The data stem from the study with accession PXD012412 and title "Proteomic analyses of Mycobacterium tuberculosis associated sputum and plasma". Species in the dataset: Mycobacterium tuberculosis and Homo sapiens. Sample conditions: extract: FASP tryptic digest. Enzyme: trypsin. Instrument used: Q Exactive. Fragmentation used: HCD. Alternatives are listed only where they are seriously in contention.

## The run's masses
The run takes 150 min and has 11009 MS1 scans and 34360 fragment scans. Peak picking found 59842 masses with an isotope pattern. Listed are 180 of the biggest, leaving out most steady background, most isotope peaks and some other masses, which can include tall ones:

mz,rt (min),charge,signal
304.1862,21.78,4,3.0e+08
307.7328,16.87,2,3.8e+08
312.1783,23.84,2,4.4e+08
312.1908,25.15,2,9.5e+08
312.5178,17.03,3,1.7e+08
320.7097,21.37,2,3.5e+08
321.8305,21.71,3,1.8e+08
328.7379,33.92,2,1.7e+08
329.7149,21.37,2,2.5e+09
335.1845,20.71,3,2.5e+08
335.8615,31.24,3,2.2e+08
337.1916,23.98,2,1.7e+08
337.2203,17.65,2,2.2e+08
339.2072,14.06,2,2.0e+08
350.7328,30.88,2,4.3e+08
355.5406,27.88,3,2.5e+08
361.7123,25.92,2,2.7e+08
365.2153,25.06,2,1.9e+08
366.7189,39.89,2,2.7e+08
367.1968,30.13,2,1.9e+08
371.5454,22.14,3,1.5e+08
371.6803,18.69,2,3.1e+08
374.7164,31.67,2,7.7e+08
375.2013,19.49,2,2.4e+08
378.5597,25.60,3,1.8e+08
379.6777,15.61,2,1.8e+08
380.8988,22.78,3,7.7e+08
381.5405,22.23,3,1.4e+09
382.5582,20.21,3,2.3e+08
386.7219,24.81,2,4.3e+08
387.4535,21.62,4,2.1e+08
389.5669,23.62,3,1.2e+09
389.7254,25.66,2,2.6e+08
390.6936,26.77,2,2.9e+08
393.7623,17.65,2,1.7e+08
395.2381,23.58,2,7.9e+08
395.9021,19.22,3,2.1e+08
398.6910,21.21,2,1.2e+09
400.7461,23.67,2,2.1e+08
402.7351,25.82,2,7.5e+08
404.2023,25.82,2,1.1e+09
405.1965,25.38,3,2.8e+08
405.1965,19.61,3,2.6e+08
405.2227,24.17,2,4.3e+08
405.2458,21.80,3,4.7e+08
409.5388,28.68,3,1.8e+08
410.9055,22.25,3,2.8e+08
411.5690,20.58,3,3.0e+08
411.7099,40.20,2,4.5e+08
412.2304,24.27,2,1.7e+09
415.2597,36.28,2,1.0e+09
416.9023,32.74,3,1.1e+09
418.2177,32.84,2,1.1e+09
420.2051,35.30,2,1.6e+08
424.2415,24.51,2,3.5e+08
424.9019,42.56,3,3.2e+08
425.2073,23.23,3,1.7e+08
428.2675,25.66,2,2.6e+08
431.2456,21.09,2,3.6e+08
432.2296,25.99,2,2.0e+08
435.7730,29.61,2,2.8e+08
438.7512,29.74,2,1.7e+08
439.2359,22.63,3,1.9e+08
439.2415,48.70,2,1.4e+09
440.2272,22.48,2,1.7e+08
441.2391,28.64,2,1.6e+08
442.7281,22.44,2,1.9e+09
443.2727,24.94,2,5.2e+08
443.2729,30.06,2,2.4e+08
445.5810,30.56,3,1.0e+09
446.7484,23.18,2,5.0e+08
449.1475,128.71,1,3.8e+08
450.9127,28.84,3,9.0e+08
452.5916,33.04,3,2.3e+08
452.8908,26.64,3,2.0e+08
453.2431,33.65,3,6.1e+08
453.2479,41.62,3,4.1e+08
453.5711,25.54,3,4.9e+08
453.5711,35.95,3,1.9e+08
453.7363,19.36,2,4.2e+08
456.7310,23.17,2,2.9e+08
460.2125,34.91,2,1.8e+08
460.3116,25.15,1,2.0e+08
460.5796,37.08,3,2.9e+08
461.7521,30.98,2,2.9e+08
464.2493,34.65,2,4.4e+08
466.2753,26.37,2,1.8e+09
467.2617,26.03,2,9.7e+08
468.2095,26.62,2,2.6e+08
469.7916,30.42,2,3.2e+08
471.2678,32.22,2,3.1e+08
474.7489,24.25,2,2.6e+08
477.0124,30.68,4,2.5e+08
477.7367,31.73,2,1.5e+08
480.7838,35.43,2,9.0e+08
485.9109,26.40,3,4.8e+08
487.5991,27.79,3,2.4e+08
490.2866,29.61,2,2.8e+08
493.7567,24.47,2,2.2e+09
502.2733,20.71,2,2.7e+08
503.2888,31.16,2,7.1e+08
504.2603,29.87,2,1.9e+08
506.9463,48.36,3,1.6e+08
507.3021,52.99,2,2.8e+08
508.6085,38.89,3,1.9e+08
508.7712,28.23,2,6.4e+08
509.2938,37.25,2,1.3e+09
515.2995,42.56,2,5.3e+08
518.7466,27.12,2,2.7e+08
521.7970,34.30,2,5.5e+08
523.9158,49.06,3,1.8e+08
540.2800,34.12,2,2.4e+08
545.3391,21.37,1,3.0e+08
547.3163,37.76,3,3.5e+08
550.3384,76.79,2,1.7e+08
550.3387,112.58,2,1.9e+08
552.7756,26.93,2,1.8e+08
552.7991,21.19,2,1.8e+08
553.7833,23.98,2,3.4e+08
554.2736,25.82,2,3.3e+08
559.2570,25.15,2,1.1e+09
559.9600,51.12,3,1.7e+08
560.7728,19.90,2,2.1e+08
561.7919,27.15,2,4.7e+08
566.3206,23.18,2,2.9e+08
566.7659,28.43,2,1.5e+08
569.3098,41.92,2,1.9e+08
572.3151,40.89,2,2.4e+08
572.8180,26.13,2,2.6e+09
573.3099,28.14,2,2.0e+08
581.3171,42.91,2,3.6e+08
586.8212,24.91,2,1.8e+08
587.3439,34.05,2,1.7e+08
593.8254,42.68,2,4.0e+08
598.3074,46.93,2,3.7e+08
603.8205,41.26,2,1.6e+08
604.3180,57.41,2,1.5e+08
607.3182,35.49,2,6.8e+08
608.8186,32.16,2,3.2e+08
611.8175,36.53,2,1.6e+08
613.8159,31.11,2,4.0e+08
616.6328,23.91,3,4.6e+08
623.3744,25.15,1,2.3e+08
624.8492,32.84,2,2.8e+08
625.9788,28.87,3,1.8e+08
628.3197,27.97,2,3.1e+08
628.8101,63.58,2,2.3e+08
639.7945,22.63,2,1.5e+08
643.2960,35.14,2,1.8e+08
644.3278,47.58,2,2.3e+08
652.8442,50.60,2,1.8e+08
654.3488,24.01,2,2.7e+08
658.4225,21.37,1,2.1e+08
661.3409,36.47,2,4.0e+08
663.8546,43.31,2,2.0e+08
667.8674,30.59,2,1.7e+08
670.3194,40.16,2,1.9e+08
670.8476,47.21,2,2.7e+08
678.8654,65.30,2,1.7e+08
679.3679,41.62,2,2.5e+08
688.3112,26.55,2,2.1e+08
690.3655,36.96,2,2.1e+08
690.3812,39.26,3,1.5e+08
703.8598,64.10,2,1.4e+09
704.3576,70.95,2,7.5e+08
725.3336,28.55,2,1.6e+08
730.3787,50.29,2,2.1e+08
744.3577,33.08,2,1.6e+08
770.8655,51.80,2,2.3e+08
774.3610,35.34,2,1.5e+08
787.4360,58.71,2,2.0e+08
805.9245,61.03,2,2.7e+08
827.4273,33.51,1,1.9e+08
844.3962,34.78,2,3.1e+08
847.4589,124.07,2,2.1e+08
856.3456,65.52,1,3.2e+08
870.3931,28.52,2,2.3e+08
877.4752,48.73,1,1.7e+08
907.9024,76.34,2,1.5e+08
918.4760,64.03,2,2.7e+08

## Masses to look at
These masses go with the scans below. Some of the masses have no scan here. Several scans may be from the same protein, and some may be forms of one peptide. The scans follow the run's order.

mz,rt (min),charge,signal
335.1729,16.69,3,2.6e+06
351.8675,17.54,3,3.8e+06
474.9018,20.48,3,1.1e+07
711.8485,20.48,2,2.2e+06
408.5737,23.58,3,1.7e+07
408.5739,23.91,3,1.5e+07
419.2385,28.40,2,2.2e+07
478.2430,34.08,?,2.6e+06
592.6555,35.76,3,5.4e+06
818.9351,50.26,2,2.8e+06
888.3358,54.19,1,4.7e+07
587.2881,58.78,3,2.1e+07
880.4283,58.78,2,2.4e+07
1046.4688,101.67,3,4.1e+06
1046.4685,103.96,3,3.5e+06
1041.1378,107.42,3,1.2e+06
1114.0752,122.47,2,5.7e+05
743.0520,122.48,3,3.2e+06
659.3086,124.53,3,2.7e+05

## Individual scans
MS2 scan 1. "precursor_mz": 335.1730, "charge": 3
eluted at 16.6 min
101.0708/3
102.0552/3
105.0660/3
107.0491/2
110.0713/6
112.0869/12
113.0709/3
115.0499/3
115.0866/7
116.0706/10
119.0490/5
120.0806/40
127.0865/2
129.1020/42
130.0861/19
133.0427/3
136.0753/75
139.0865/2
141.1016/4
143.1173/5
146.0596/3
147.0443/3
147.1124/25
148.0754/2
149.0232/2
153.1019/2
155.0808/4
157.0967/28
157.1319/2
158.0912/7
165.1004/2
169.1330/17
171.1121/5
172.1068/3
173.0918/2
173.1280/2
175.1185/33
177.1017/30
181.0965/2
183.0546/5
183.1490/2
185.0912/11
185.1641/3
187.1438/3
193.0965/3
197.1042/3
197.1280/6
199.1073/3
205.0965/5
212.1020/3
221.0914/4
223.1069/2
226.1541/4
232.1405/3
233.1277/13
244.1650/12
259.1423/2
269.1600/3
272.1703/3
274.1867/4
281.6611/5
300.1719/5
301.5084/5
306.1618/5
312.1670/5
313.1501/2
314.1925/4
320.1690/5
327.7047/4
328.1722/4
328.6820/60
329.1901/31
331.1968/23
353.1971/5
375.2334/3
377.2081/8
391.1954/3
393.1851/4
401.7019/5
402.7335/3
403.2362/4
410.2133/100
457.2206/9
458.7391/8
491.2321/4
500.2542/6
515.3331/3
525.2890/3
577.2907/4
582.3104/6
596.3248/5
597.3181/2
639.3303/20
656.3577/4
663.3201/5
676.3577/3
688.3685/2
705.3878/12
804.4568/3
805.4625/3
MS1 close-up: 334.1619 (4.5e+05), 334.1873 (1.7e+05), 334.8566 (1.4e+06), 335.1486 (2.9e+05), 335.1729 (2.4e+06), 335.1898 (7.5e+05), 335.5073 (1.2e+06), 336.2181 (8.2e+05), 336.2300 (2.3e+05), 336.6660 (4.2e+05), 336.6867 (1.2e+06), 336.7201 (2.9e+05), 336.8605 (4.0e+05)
Proposed peptide: SPYGGGRPGR
Posterior probability: 99%
Could also be: -
Protein: Small ribosomal subunit protein uS4 (RPS9, P46781)
Peak labels: {"175.1185": "y1", "232.1405": "y2", "329.1901": "y3", "165.1004": "y3^2", "300.1719": "y6^2", "656.3577": "y7", "328.6820": "y7^2", "410.2133": "y8^2", "458.7391": "y9^2", "306.1618": "y9^3", "185.0912": "b2", "158.0912": "y1-17", "312.1670": "y3-17", "525.2890": "y5-17", "582.3104": "y6-17", "639.3303": "y7-17", "320.1690": "y7-17^2", "401.7019": "y8-17^2", "157.0967": "a2", "115.0499": "internal GG", "127.0865": "internal PG-28", "155.0808": "internal PG", "193.0965": "internal YG-28", "221.0914": "internal YG", "328.1722": "internal GGGR", "112.0869": "imm. R-17", "136.0753": "imm. Y"}

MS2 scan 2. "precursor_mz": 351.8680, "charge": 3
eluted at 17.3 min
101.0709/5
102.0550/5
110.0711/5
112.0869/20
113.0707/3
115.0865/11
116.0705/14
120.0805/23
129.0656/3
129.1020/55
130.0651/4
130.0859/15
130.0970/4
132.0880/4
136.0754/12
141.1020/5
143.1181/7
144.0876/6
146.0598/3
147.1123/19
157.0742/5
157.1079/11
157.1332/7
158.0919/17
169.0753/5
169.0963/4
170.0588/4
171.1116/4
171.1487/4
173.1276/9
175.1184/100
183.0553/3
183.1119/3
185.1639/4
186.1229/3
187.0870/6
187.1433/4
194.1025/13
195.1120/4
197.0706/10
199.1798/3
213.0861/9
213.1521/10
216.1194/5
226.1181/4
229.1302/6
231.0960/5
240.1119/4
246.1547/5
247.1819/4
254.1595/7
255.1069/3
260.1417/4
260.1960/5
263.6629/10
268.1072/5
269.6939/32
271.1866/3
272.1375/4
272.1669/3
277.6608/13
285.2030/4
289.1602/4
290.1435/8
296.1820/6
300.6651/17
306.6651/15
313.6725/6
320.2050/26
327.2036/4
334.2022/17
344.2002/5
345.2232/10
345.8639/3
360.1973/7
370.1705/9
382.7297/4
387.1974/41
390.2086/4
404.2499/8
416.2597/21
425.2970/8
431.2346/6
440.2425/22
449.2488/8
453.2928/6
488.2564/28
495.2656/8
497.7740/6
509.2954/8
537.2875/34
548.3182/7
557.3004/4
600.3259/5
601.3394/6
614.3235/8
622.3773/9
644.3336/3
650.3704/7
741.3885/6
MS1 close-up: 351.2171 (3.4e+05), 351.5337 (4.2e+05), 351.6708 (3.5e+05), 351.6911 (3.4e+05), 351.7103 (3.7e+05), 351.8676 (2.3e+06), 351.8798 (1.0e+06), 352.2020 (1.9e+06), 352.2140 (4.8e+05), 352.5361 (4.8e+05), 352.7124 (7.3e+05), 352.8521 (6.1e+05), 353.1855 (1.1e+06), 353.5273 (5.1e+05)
Proposed peptide: none found

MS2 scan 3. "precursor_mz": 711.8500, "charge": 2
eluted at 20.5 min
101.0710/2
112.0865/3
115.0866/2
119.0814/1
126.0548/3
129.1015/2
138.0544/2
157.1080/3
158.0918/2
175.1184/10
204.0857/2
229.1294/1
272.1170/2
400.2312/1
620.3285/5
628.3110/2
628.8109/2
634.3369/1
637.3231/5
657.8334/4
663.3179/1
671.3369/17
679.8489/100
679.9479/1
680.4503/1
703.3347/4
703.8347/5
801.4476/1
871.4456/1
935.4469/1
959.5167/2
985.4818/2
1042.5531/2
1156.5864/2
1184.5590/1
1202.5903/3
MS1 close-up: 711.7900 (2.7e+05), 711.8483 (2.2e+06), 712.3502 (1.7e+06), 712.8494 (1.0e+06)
Proposed peptide: RC(+57.02)M(+15.99)GTVTLNQAR
Posterior probability: 90%
Could also be: -
Protein: Cathelicidin antimicrobial peptide (CAMP, P49913)
Peak labels: {"175.1184": "y1", "801.4476": "y7", "959.5167": "y9", "935.4469": "b8", "157.1080": "y1-18", "158.0918": "y1-17", "229.1294": "y2-17", "1202.5903": "y11-64", "871.4456": "b8-64", "985.4818": "b9-64", "679.8489": "p-64^2", "703.3347": "p-17^2", "101.0710": "imm. Q", "112.0865": "imm. R-17", "703.8347": "p-17^2+i"}

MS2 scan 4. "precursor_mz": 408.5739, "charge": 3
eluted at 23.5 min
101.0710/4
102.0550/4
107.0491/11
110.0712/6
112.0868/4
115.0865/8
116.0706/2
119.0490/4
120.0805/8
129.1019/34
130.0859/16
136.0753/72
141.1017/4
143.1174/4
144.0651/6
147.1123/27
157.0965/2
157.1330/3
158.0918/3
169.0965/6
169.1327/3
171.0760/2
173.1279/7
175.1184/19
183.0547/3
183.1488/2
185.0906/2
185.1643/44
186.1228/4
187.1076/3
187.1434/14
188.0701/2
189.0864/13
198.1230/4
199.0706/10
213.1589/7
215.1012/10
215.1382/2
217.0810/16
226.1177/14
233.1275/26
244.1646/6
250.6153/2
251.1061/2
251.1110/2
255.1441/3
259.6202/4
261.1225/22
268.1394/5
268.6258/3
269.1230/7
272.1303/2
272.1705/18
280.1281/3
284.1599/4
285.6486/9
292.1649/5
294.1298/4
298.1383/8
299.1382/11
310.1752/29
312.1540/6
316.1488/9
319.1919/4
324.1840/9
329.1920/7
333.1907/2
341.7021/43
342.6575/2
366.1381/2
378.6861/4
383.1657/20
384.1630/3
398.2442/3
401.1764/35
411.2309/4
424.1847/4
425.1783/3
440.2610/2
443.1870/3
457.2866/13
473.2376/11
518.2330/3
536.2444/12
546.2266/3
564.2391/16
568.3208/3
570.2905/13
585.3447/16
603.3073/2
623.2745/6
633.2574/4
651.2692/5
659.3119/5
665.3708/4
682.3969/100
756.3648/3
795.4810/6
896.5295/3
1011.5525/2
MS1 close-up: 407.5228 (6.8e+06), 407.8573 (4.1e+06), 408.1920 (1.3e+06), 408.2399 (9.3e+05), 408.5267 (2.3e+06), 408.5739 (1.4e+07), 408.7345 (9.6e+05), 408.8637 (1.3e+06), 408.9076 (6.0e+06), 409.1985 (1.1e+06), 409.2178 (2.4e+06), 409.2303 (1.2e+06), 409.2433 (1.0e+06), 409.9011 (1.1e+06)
Proposed peptide: LVDTLPQK(+57.02)PR
Posterior probability: 75%
Could also be: none of these (25%)
Protein: Uteroglobin (SCGB1A1, P11684), if the peptide is right
Peak labels: {"175.1184": "y1", "272.1705": "y2", "457.2866": "y3", "585.3447": "y4", "682.3969": "y5", "341.7021": "y5^2", "795.4810": "y6", "398.2442": "y6^2", "896.5295": "y7", "1011.5525": "y8", "213.1589": "b2", "158.0918": "y1-17", "255.1441": "y2-17", "440.2610": "y3-17", "568.3208": "y4-17", "665.3708": "y5-17", "333.1907": "y5-17^2", "310.1752": "b3-18", "185.1643": "a2", "298.1383": "internal VDT-18", "316.1488": "internal VDT", "411.2309": "internal PQK(+57.02)", "101.0710": "imm. Q", "112.0868": "imm. R-17"}

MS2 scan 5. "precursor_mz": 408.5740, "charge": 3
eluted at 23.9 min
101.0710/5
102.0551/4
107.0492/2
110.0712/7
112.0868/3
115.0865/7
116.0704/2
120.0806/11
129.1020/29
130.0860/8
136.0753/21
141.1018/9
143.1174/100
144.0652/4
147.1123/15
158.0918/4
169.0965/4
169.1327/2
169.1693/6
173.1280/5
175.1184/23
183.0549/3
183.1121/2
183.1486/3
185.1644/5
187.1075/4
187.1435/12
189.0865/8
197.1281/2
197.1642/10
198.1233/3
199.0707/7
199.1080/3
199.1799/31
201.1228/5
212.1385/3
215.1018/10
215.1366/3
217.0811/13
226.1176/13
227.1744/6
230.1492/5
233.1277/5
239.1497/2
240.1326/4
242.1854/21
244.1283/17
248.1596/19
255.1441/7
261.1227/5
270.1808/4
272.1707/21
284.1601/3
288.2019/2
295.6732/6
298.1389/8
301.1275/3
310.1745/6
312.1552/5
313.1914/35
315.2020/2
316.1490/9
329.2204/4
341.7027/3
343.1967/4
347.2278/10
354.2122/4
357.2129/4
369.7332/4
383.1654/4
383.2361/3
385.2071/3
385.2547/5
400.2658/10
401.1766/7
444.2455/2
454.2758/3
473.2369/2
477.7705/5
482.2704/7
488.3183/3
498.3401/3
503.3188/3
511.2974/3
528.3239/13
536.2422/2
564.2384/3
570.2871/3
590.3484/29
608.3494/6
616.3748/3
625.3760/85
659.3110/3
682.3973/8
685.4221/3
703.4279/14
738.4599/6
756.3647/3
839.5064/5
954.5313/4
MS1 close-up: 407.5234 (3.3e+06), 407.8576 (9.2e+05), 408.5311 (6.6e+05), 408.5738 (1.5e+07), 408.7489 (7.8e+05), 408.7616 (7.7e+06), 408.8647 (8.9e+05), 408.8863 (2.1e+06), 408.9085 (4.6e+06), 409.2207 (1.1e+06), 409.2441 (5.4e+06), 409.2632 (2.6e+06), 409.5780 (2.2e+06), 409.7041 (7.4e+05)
Proposed peptide: (+57.02)-LVDTLPQKPR
Posterior probability: 70%
Could also be: none of these (30%)
Protein: Uteroglobin (SCGB1A1, P11684), if the peptide is right
Peak labels: {"175.1184": "y1", "272.1707": "y2", "400.2658": "y3", "528.3239": "y4", "625.3760": "y5", "313.1914": "y5^2", "738.4599": "y6", "369.7332": "y6^2", "839.5064": "y7", "954.5313": "y8", "477.7705": "y8^2", "270.1808": "b2", "385.2071": "b3", "158.0918": "y1-17", "255.1441": "y2-17", "383.2361": "y3-17", "511.2974": "y4-17", "608.3494": "y5-17", "143.1174": "a1", "242.1854": "a2", "357.2129": "a3", "187.1075": "internal VD-28", "187.1435": "internal TL-28", "189.0865": "internal DT-28", "197.1281": "internal TL-18", "198.1233": "internal PQ-28", "199.0707": "internal DT-18", "215.1018": "internal VD", "215.1366": "internal TL", "217.0811": "internal DT", "226.1176": "internal PQ", "298.1389": "internal VDT-18", "316.1490": "internal VDT", "354.2122": "internal PQK", "101.0710": "imm. Q", "112.0868": "imm. R-17"}

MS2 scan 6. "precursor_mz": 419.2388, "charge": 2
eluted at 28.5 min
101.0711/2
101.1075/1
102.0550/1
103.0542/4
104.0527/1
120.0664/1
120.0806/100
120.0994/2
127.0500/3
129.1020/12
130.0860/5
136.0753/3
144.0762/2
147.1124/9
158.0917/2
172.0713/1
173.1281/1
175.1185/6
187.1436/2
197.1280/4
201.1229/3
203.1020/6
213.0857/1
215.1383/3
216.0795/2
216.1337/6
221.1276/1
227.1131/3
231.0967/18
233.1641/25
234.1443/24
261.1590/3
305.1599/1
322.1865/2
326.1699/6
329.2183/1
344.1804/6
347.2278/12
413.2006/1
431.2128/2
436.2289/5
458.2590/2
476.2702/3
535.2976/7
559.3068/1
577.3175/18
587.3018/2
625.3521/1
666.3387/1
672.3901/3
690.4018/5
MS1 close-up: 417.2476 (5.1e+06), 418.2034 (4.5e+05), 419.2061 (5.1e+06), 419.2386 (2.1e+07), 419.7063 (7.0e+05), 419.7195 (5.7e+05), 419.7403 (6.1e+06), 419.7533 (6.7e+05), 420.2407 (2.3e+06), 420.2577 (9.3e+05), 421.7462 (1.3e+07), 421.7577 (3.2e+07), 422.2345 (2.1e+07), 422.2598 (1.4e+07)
Proposed peptide: FLTEISK
Posterior probability: 99%
Could also be: -
Protein: Serpin B13 (SERPINB13, Q9UIV8)
Peak labels: {"147.1124": "y1", "234.1443": "y2", "347.2278": "y3", "476.2702": "y4", "577.3175": "y5", "690.4018": "y6", "261.1590": "b2", "129.1020": "y1-18", "130.0860": "y1-17", "216.1337": "y2-18", "329.2183": "y3-18", "458.2590": "y4-18", "559.3068": "y5-18", "672.3901": "y6-18", "233.1641": "a2", "173.1281": "internal IS-28", "187.1436": "internal LT-28", "197.1280": "internal LT-18", "201.1229": "internal IS", "203.1020": "internal TE-28", "213.0857": "internal TE-18", "215.1383": "internal LT", "231.0967": "internal TE", "326.1699": "internal LTE-18", "344.1804": "internal LTE", "431.2128": "internal TEIS", "101.1075": "imm. K", "102.0550": "imm. E", "120.0806": "imm. F"}

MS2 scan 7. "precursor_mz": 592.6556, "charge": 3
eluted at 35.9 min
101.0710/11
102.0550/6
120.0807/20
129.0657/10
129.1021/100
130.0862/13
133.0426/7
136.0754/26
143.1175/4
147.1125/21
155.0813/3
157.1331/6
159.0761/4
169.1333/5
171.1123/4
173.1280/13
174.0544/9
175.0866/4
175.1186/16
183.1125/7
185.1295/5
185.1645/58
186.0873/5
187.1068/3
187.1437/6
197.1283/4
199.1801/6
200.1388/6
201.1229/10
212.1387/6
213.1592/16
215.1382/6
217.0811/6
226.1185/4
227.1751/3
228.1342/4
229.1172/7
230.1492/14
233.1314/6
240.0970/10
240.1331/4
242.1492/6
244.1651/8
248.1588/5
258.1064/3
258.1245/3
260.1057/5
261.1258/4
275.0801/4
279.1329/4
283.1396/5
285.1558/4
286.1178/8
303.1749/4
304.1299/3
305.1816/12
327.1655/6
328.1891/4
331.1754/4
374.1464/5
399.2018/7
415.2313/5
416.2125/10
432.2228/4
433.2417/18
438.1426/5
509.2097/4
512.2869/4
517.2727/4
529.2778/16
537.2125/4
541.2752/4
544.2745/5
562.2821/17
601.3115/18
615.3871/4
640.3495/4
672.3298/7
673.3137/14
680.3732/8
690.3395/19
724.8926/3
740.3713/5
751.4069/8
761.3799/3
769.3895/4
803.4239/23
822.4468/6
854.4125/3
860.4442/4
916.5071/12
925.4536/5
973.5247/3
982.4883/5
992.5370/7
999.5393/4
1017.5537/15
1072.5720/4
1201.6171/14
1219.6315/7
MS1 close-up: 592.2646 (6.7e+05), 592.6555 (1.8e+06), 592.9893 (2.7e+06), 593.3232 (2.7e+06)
Proposed peptide: VLDTKW(+15.99)TLLQEQGTK
Posterior probability: 75%
Could also be: none of these (25%)
Protein: Keratin, type II cytoskeletal 6C (KRT6C, P48668) (or a close relative), a common contaminant, if the peptide is right
Peak labels: {"147.1125": "y1", "248.1588": "y2", "305.1816": "y3", "433.2417": "y4", "562.2821": "y5", "690.3395": "y6", "803.4239": "y7", "916.5071": "y8", "1017.5537": "y9", "1219.6315": "y10", "724.8926": "y12^2", "213.1592": "b2", "328.1891": "b3", "860.4442": "b7", "973.5247": "b8", "129.1021": "y1-18", "130.0862": "y1-17", "230.1492": "y2-18", "415.2313": "y4-18", "416.2125": "y4-17", "544.2745": "y5-18", "672.3298": "y6-18", "673.3137": "y6-17", "999.5393": "y9-18", "1201.6171": "y10-18", "601.3115": "y10-18^2", "185.1645": "a2", "432.2228": "internal TKW(+15.99)", "101.0710": "imm. Q", "102.0550": "imm. E"}

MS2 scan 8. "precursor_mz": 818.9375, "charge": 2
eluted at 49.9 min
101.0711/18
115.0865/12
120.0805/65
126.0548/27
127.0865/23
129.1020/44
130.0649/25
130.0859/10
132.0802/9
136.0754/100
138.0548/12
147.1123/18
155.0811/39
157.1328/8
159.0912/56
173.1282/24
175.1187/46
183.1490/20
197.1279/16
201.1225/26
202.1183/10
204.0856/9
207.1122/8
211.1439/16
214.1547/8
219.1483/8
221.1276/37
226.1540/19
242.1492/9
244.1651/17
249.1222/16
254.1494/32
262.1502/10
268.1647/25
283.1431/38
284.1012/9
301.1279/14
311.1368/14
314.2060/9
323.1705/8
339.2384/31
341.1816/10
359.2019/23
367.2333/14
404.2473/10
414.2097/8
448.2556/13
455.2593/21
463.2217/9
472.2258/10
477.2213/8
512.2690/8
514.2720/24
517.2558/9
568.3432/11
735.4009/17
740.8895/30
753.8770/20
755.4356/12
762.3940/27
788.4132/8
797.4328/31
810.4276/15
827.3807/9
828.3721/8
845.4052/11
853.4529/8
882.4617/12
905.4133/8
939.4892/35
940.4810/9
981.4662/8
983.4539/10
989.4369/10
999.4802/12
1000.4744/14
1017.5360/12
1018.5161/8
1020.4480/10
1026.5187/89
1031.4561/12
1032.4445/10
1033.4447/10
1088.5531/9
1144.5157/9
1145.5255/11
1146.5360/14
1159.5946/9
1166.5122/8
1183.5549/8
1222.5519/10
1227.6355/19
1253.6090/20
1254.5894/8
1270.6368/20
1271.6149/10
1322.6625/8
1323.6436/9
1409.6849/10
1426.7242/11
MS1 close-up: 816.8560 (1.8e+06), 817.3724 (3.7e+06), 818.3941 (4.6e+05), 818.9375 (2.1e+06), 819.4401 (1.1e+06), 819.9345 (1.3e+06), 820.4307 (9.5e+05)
Proposed peptide: LPGVSR(+0.98)SGFSSISVSR
Posterior probability: 90%
Could also be: -
Protein: Keratin, type II cytoskeletal 6C (KRT6C, P48668) (or a close relative), a common contaminant
Peak labels: {"175.1187": "y1", "262.1502": "y2", "448.2556": "y4", "735.4009": "y7", "882.4617": "y8", "939.4892": "y9", "1026.5187": "y10", "1270.6368": "y12", "1426.7242": "y14", "762.3940": "y15^2", "211.1439": "b2", "268.1647": "b3", "367.2333": "b4", "1253.6090": "y12-17", "753.8770": "y15-17^2", "183.1490": "a2", "339.2384": "a4", "810.4276": "p-17^2", "254.1494": "internal PGV", "341.1816": "internal PGVS", "120.0805": "imm. F"}

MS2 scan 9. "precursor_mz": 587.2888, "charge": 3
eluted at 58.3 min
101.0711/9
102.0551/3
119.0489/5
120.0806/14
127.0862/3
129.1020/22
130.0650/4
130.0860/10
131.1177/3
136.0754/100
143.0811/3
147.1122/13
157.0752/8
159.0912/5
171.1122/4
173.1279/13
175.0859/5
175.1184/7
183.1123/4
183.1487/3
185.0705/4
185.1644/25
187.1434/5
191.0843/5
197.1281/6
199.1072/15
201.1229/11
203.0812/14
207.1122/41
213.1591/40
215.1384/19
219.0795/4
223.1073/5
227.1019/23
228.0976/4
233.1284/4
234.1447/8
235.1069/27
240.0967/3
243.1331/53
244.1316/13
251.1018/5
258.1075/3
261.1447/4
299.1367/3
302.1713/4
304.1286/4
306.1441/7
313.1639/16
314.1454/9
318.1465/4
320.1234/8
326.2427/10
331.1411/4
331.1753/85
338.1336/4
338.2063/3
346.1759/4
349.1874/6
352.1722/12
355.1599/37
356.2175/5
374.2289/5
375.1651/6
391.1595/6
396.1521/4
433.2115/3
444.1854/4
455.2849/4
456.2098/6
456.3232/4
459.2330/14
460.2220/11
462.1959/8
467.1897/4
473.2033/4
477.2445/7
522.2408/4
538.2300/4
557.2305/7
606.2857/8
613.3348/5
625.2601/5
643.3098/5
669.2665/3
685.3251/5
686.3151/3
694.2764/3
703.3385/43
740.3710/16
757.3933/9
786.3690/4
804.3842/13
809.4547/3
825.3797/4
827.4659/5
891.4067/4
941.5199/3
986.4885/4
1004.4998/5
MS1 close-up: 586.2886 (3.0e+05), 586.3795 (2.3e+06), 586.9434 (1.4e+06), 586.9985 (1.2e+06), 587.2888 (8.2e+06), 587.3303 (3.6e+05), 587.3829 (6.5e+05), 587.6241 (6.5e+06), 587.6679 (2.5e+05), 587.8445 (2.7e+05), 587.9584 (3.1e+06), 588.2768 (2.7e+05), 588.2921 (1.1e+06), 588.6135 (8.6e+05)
Proposed peptide: YAASSYLSLTPEQW(+15.99)K
Posterior probability: 90%
Could also be: -
Protein: Immunoglobulin lambda-1 light chain (P0DOX8) (or a close relative)
Peak labels: {"147.1122": "y1", "349.1874": "y2", "477.2445": "y3", "606.2857": "y4", "703.3385": "y5", "352.1722": "y5^2", "804.3842": "y6", "459.2330": "y7^2", "1004.4998": "y8", "235.1069": "b2", "306.1441": "b3", "129.1020": "y1-18", "130.0860": "y1-17", "331.1753": "y2-18", "460.2220": "y3-17", "685.3251": "y5-18", "686.3151": "y5-17", "786.3690": "y6-18", "986.4885": "y8-18", "375.1651": "b4-18", "462.1959": "b5-18", "625.2601": "b6-18", "825.3797": "b8-18", "207.1122": "a2", "302.1713": "internal SLT", "320.1234": "internal SSY-18", "338.1336": "internal SSY", "355.1599": "internal PEQ", "456.2098": "internal TPEQ", "557.2305": "internal PEQW(+15.99)", "101.0711": "imm. Q", "102.0551": "imm. E", "136.0754": "imm. Y", "159.0912": "imm. W"}

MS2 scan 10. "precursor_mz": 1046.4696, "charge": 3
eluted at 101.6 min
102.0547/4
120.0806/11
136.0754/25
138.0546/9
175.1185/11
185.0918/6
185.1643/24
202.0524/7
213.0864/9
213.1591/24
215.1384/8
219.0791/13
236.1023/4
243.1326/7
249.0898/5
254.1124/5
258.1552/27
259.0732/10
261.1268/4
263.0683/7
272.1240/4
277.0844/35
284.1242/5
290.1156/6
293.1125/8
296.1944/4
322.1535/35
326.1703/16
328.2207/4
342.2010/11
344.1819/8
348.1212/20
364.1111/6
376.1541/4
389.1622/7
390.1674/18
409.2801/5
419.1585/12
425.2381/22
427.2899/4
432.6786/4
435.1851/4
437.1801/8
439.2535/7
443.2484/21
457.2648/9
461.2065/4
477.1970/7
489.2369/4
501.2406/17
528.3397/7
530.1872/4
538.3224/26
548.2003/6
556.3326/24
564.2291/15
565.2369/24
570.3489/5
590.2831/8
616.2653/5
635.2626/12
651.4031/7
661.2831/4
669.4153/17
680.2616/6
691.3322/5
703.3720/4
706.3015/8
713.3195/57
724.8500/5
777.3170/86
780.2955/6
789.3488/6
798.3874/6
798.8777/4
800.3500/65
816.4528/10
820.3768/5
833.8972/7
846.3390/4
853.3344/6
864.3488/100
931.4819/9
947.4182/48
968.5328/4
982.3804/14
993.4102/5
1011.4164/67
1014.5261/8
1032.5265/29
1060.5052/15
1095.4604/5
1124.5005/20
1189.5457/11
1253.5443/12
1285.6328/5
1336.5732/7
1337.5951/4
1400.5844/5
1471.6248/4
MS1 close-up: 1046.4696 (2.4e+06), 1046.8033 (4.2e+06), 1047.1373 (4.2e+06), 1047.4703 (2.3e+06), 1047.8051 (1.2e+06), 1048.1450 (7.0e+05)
Proposed peptide: VIETLLM(+15.99)DTPSSYEAAM(+31.99)ELFSPDQDMR
Posterior probability: 25%
Could also be: VIETLLM(+15.99)DTPSSYEAAMELFSPDQDM(+31.99)R (10%); none of these (65%)
These differ only in where the modification sits.
Protein: Uteroglobin (SCGB1A1, P11684), if the peptide is right
Peak labels, taking the likeliest candidate: {"175.1185": "y1", "1400.5844": "y11", "1471.6248": "y12", "213.1591": "b2", "342.2010": "b3", "443.2484": "b4", "556.3326": "b5", "669.4153": "b6", "816.4528": "b7", "931.4819": "b8", "1032.5265": "b9", "1095.4604": "y19-17^2", "425.2381": "b4-18", "538.3224": "b5-18", "651.4031": "b6-18", "968.5328": "b9-64", "1285.6328": "b12-18", "185.1643": "a2", "528.3397": "a5", "254.1124": "internal PSS-18", "272.1240": "internal PSS", "326.1703": "internal IET-18", "328.2207": "internal TLL", "344.1819": "internal IET", "376.1541": "internal LM(+15.99)D", "435.1851": "internal PSSY", "457.2648": "internal IETL", "477.1970": "internal LM(+15.99)DT", "489.2369": "internal LLM(+15.99)D", "564.2291": "internal PSSYE", "635.2626": "internal PSSYEA", "102.0547": "imm. E", "120.0806": "imm. F", "136.0754": "imm. Y"}

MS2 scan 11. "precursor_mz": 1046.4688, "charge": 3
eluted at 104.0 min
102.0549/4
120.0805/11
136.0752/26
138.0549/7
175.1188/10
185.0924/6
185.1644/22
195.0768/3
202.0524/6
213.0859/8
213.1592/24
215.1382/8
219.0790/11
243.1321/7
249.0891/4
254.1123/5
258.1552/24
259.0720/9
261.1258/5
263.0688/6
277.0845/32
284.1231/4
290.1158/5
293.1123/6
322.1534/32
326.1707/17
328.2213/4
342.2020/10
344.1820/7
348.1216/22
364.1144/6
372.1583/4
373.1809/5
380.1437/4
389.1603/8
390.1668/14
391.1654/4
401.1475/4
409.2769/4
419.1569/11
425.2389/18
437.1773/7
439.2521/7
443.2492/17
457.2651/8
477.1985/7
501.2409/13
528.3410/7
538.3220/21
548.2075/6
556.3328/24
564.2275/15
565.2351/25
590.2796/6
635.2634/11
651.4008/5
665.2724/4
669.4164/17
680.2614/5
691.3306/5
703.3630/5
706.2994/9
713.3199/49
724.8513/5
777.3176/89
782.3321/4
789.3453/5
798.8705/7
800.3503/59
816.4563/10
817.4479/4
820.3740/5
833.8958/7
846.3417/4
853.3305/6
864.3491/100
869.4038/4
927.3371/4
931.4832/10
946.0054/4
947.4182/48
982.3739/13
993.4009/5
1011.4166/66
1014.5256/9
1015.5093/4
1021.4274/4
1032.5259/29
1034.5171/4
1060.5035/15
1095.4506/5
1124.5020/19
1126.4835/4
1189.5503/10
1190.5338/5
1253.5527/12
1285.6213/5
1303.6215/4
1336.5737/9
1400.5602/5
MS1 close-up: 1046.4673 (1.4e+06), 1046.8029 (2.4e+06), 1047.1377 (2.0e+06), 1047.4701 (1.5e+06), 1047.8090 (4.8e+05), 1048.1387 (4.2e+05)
Proposed peptide: VIETLLM(+15.99)DTPSSYEAAM(+31.99)ELFSPDQDMR
Posterior probability: 30%
Could also be: VIETLLM(+15.99)DTPSSYEAAMELFSPDQDM(+31.99)R (10%); none of these (60%)
These differ only in where the modification sits.
Protein: Uteroglobin (SCGB1A1, P11684), if the peptide is right
Peak labels, taking the likeliest candidate: {"175.1188": "y1", "213.1592": "b2", "342.2020": "b3", "443.2492": "b4", "556.3328": "b5", "669.4164": "b6", "816.4563": "b7", "931.4832": "b8", "1032.5259": "b9", "372.1583": "y6-18^2", "1095.4506": "y19-17^2", "425.2389": "b4-18", "538.3220": "b5-18", "651.4008": "b6-18", "1285.6213": "b12-18", "185.1644": "a2", "528.3410": "a5", "326.1707": "internal IET-18", "328.2213": "internal TLL", "344.1820": "internal IET", "364.1144": "internal M(+15.99)DT", "380.1437": "internal SYE", "457.2651": "internal IETL", "477.1985": "internal LM(+15.99)DT", "564.2275": "internal PSSYE", "635.2634": "internal PSSYEA", "102.0549": "imm. E", "120.0805": "imm. F", "136.0752": "imm. Y"}

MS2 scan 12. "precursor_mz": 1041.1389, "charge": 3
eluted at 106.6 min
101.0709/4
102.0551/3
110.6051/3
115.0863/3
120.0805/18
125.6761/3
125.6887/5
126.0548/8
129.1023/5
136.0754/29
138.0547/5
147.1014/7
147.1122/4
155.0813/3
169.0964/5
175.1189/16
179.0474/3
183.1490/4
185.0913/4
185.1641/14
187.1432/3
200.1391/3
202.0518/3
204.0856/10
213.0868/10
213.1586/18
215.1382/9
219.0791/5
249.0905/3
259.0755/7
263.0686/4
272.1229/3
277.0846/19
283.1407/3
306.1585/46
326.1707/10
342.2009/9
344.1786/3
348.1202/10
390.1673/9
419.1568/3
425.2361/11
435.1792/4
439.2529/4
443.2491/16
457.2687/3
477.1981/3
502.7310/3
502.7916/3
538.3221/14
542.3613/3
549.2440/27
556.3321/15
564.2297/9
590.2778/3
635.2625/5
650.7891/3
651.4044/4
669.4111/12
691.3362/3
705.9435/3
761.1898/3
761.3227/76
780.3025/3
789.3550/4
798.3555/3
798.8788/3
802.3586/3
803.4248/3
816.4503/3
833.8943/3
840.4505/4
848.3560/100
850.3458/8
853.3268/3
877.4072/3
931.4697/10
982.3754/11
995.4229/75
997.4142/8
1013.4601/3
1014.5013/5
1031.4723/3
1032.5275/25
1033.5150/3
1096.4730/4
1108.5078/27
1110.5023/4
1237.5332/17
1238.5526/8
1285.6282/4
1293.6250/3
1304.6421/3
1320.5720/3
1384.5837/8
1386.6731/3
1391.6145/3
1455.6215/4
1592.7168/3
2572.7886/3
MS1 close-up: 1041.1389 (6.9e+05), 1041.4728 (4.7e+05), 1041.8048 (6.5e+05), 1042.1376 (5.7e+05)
Proposed peptide: VIETLLM(+15.99)DTPSSYEAAM(+15.99)ELFSPDQDMR
Posterior probability: 99%
Could also be: -
Protein: Uteroglobin (SCGB1A1, P11684)
Peak labels: {"175.1189": "y1", "306.1585": "y2", "549.2440": "y4", "761.3227": "y6", "848.3560": "y7", "995.4229": "y8", "1108.5078": "y9", "1384.5837": "y11", "1455.6215": "y12", "213.1586": "b2", "342.2009": "b3", "443.2491": "b4", "556.3321": "b5", "669.4111": "b6", "816.4503": "b7", "931.4697": "b8", "1032.5275": "b9", "1391.6145": "y12-64", "425.2361": "b4-18", "538.3221": "b5-18", "651.4044": "b6-18", "1285.6282": "b12-18", "185.1641": "a2", "185.0913": "internal PS", "187.1432": "internal TL-28", "213.0868": "internal PD", "215.1382": "internal TL", "219.0791": "internal AM(+15.99)", "249.0905": "internal M(+15.99)E-28", "259.0755": "internal M(+15.99)E-18", "263.0686": "internal M(+15.99)D", "272.1229": "internal PSS", "277.0846": "internal M(+15.99)E", "326.1707": "internal IET-18", "344.1786": "internal IET", "348.1202": "internal AM(+15.99)E", "390.1673": "internal M(+15.99)EL", "419.1568": "internal EAAM(+15.99)", "477.1981": "internal LM(+15.99)DT", "564.2297": "internal PSSYE", "635.2625": "internal PSSYEA", "101.0709": "imm. Q", "102.0551": "imm. E", "120.0805": "imm. F", "136.0754": "imm. Y"}

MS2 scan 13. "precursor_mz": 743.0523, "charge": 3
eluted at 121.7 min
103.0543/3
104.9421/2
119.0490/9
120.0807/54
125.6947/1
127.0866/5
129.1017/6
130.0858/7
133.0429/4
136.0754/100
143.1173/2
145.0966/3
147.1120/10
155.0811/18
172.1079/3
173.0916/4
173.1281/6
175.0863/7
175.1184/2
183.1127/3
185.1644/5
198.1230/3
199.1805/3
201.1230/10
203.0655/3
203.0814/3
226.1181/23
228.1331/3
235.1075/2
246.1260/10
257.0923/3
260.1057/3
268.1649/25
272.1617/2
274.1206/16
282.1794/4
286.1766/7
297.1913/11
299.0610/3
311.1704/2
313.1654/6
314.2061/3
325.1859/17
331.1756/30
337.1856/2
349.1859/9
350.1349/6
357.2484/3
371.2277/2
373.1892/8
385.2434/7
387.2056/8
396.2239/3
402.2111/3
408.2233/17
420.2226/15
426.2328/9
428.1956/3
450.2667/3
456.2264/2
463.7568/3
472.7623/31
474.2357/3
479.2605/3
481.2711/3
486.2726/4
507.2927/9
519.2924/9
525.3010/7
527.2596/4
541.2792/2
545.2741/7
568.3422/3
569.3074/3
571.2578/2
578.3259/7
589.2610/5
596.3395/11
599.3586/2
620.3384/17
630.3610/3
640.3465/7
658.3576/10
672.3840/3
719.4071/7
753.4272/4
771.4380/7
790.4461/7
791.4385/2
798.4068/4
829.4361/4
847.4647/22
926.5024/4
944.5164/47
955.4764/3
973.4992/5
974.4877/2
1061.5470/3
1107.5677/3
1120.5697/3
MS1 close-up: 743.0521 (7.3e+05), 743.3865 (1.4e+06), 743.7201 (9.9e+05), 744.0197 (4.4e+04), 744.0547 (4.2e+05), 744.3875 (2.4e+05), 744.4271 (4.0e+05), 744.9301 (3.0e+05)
Proposed peptide: ATLVC(+57.02)LISDFYPGAVTVAW(+15.99)K
Posterior probability: 90%
Could also be: -
Protein: Immunoglobulin lambda-1 light chain (P0DOX8) (or a close relative)
Peak labels: {"147.1120": "y1", "349.1859": "y2", "420.2226": "y3", "519.2924": "y4", "620.3384": "y5", "719.4071": "y6", "790.4461": "y7", "847.4647": "y8", "944.5164": "y9", "472.7623": "y9^2", "173.0916": "b2", "286.1766": "b3", "385.2434": "b4", "545.2741": "b5", "658.3576": "b6", "771.4380": "b7", "973.4992": "b9", "1120.5697": "b10", "129.1017": "y1-18", "130.0858": "y1-17", "331.1756": "y2-18", "402.2111": "y3-18", "926.5024": "y9-18", "463.7568": "y9-18^2", "155.0811": "b2-18", "268.1649": "b3-18", "527.2596": "b5-18", "640.3465": "b6-18", "753.4272": "b7-18", "145.0966": "a2", "357.2484": "a4", "630.3610": "a6", "173.1281": "internal IS-28", "183.1127": "internal IS-18", "201.1230": "internal IS", "203.0655": "internal SD", "226.1181": "internal PGA", "228.1331": "internal GAV", "246.1260": "internal C(+57.02)L-28", "260.1057": "internal VC(+57.02)", "272.1617": "internal AVT", "274.1206": "internal C(+57.02)L", "314.2061": "internal TLV", "325.1859": "internal PGAV", "350.1349": "internal SDF", "371.2277": "internal AVTV", "373.1892": "internal LVC(+57.02)", "387.2056": "internal C(+57.02)LI", "426.2328": "internal PGAVT", "474.2357": "internal TLVC(+57.02)", "486.2726": "internal LVC(+57.02)L", "525.3010": "internal PGAVTV", "120.0807": "imm. F", "133.0429": "imm. C(cam)", "136.0754": "imm. Y"}

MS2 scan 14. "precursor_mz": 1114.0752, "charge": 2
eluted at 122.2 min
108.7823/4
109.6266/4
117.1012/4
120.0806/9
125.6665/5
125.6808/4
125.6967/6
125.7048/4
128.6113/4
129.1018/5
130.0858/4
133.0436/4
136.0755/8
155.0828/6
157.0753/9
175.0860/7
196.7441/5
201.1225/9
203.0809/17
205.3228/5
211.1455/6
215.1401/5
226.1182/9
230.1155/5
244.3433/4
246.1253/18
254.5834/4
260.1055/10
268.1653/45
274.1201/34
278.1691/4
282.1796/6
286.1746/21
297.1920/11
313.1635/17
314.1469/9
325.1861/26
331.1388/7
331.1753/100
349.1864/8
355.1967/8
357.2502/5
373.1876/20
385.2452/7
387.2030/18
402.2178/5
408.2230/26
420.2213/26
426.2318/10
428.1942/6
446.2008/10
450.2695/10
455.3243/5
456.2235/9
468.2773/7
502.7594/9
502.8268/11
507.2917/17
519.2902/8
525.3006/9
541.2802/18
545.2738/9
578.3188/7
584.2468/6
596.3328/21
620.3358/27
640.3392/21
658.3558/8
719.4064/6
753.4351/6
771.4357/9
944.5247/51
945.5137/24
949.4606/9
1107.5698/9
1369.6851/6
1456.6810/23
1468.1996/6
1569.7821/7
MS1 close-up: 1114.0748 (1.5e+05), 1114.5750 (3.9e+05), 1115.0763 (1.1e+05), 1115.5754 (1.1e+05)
Same neutral mass as scan 13, at another charge. Recurring here: that scan's b6, b7, y2, y3, y4, y5, y6 and y9.
Proposed peptide: ATLVC(+57.02)LISDFYPGAVTVAW(+15.99)K
Posterior probability: 75%
Could also be: none of these (25%)
Protein: Immunoglobulin lambda-1 light chain (P0DOX8) (or a close relative), if the peptide is right
Peak labels: {"349.1864": "y2", "420.2213": "y3", "519.2902": "y4", "620.3358": "y5", "719.4064": "y6", "944.5247": "y9", "1107.5698": "y10", "1369.6851": "y12", "1569.7821": "y14", "286.1746": "b3", "385.2452": "b4", "545.2738": "b5", "658.3558": "b6", "771.4357": "b7", "129.1018": "y1-18", "130.0858": "y1-17", "331.1753": "y2-18", "155.0828": "b2-18", "268.1653": "b3-18", "640.3392": "b6-18", "753.4351": "b7-18", "357.2502": "a4", "226.1182": "internal PGA", "325.1861": "internal PGAV", "373.1876": "internal LVC(+57.02)", "387.2030": "internal C(+57.02)LI", "426.2318": "internal PGAVT", "525.3006": "internal PGAVTV", "120.0806": "imm. F", "133.0436": "imm. C(cam)", "136.0755": "imm. Y"}

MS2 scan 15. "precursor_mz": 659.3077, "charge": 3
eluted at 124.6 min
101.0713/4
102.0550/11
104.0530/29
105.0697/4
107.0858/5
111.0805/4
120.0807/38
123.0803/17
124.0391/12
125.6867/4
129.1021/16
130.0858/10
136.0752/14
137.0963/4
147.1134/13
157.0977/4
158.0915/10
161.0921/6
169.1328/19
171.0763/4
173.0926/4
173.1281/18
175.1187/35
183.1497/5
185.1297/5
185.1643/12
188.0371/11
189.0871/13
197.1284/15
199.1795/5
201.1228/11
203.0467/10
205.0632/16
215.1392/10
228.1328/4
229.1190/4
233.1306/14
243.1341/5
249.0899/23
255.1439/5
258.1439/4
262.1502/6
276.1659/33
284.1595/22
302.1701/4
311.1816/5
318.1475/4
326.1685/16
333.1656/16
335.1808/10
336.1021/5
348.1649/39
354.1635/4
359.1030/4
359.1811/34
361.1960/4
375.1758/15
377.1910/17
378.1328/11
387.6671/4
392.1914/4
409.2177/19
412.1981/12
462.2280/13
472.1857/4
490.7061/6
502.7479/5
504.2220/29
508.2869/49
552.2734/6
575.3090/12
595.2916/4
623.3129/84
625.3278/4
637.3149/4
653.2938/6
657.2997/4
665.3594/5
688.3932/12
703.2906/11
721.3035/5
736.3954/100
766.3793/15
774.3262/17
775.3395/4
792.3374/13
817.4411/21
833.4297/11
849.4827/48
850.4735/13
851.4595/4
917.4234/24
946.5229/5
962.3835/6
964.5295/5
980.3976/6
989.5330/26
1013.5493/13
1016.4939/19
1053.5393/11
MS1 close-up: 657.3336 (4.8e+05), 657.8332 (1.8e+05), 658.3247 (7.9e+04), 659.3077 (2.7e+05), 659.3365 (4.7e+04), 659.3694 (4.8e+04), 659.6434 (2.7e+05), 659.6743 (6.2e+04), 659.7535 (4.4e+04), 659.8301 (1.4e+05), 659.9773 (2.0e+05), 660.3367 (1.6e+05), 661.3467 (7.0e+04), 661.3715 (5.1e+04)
Proposed peptide: M(+15.99)TELETAMGM(+15.99)IIDVFSR
Posterior probability: 99%
Could also be: -
Protein: Protein S100-P (S100P, P25815)
Peak labels: {"175.1187": "y1", "262.1502": "y2", "409.2177": "y3", "508.2869": "y4", "623.3129": "y5", "736.3954": "y6", "849.4827": "y7", "1053.5393": "y9", "249.0899": "b2", "378.1328": "b3", "721.3035": "b6", "792.3374": "b7", "980.3976": "b9", "158.0915": "y1-17", "392.1914": "y3-17", "989.5330": "y9-64", "703.2906": "b6-18", "774.3262": "b7-18", "962.3835": "b9-18", "318.1475": "internal GM(+15.99)I", "336.1021": "internal MGM(+15.99)", "102.0550": "imm. E", "104.0530": "imm. M", "120.0807": "imm. F"}
Probably mixed in: APEPLELTLPVELLADTR, charge 3, m/z 659.70; its peaks: y2 276.1659, y4 462.2280, y5 575.3090, b6 637.3149, y6 688.3932, y7 817.4411, b9 964.5295

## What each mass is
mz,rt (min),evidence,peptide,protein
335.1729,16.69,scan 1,SPYGGGRPGR,RPS9
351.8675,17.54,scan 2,unlabelled,-
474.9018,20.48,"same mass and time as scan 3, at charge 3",RC(+57.02)M(+15.99)GTVTLNQAR,CAMP
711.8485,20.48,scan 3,RC(+57.02)M(+15.99)GTVTLNQAR,CAMP
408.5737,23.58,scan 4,LVDTLPQK(+57.02)PR (uncertain),"SCGB1A1, if the peptide is right"
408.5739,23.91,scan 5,(+57.02)-LVDTLPQKPR (uncertain),"SCGB1A1, if the peptide is right"
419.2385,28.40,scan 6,FLTEISK,SERPINB13
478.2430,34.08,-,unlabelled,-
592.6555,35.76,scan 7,VLDTKW(+15.99)TLLQEQGTK (uncertain),"KRT6C (or a close relative), a contaminant, if the peptide is right"
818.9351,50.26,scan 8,LPGVSR(+0.98)SGFSSISVSR,"KRT6C (or a close relative), a contaminant"
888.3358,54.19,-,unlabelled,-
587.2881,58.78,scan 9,YAASSYLSLTPEQW(+15.99)K,Immunoglobulin lambda-1 light chain (P0DOX8) (or a close relative)
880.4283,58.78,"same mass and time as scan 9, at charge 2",YAASSYLSLTPEQW(+15.99)K,Immunoglobulin lambda-1 light chain (P0DOX8) (or a close relative)
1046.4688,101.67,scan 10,VIETLLM(+15.99)DTPSSYEAAM(+31.99)ELFSPDQDMR (only a guess),"SCGB1A1, if the peptide is right"
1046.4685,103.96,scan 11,VIETLLM(+15.99)DTPSSYEAAM(+31.99)ELFSPDQDMR (only a guess),"SCGB1A1, if the peptide is right"
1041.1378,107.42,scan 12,VIETLLM(+15.99)DTPSSYEAAM(+15.99)ELFSPDQDMR,SCGB1A1
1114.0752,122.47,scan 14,ATLVC(+57.02)LISDFYPGAVTVAW(+15.99)K (uncertain),"Immunoglobulin lambda-1 light chain (P0DOX8) (or a close relative), if the peptide is right"
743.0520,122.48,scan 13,ATLVC(+57.02)LISDFYPGAVTVAW(+15.99)K,Immunoglobulin lambda-1 light chain (P0DOX8) (or a close relative)
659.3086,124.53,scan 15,M(+15.99)TELETAMGM(+15.99)IIDVFSR,S100P

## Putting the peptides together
- Scans 9 and 13: 2 peptides of Immunoglobulin lambda-1 light chain (P0DOX8). These scans cover residues 134-153 and 176-190 of its 216 residues. Each could also come from a close relative. Scan 14 may belong here too.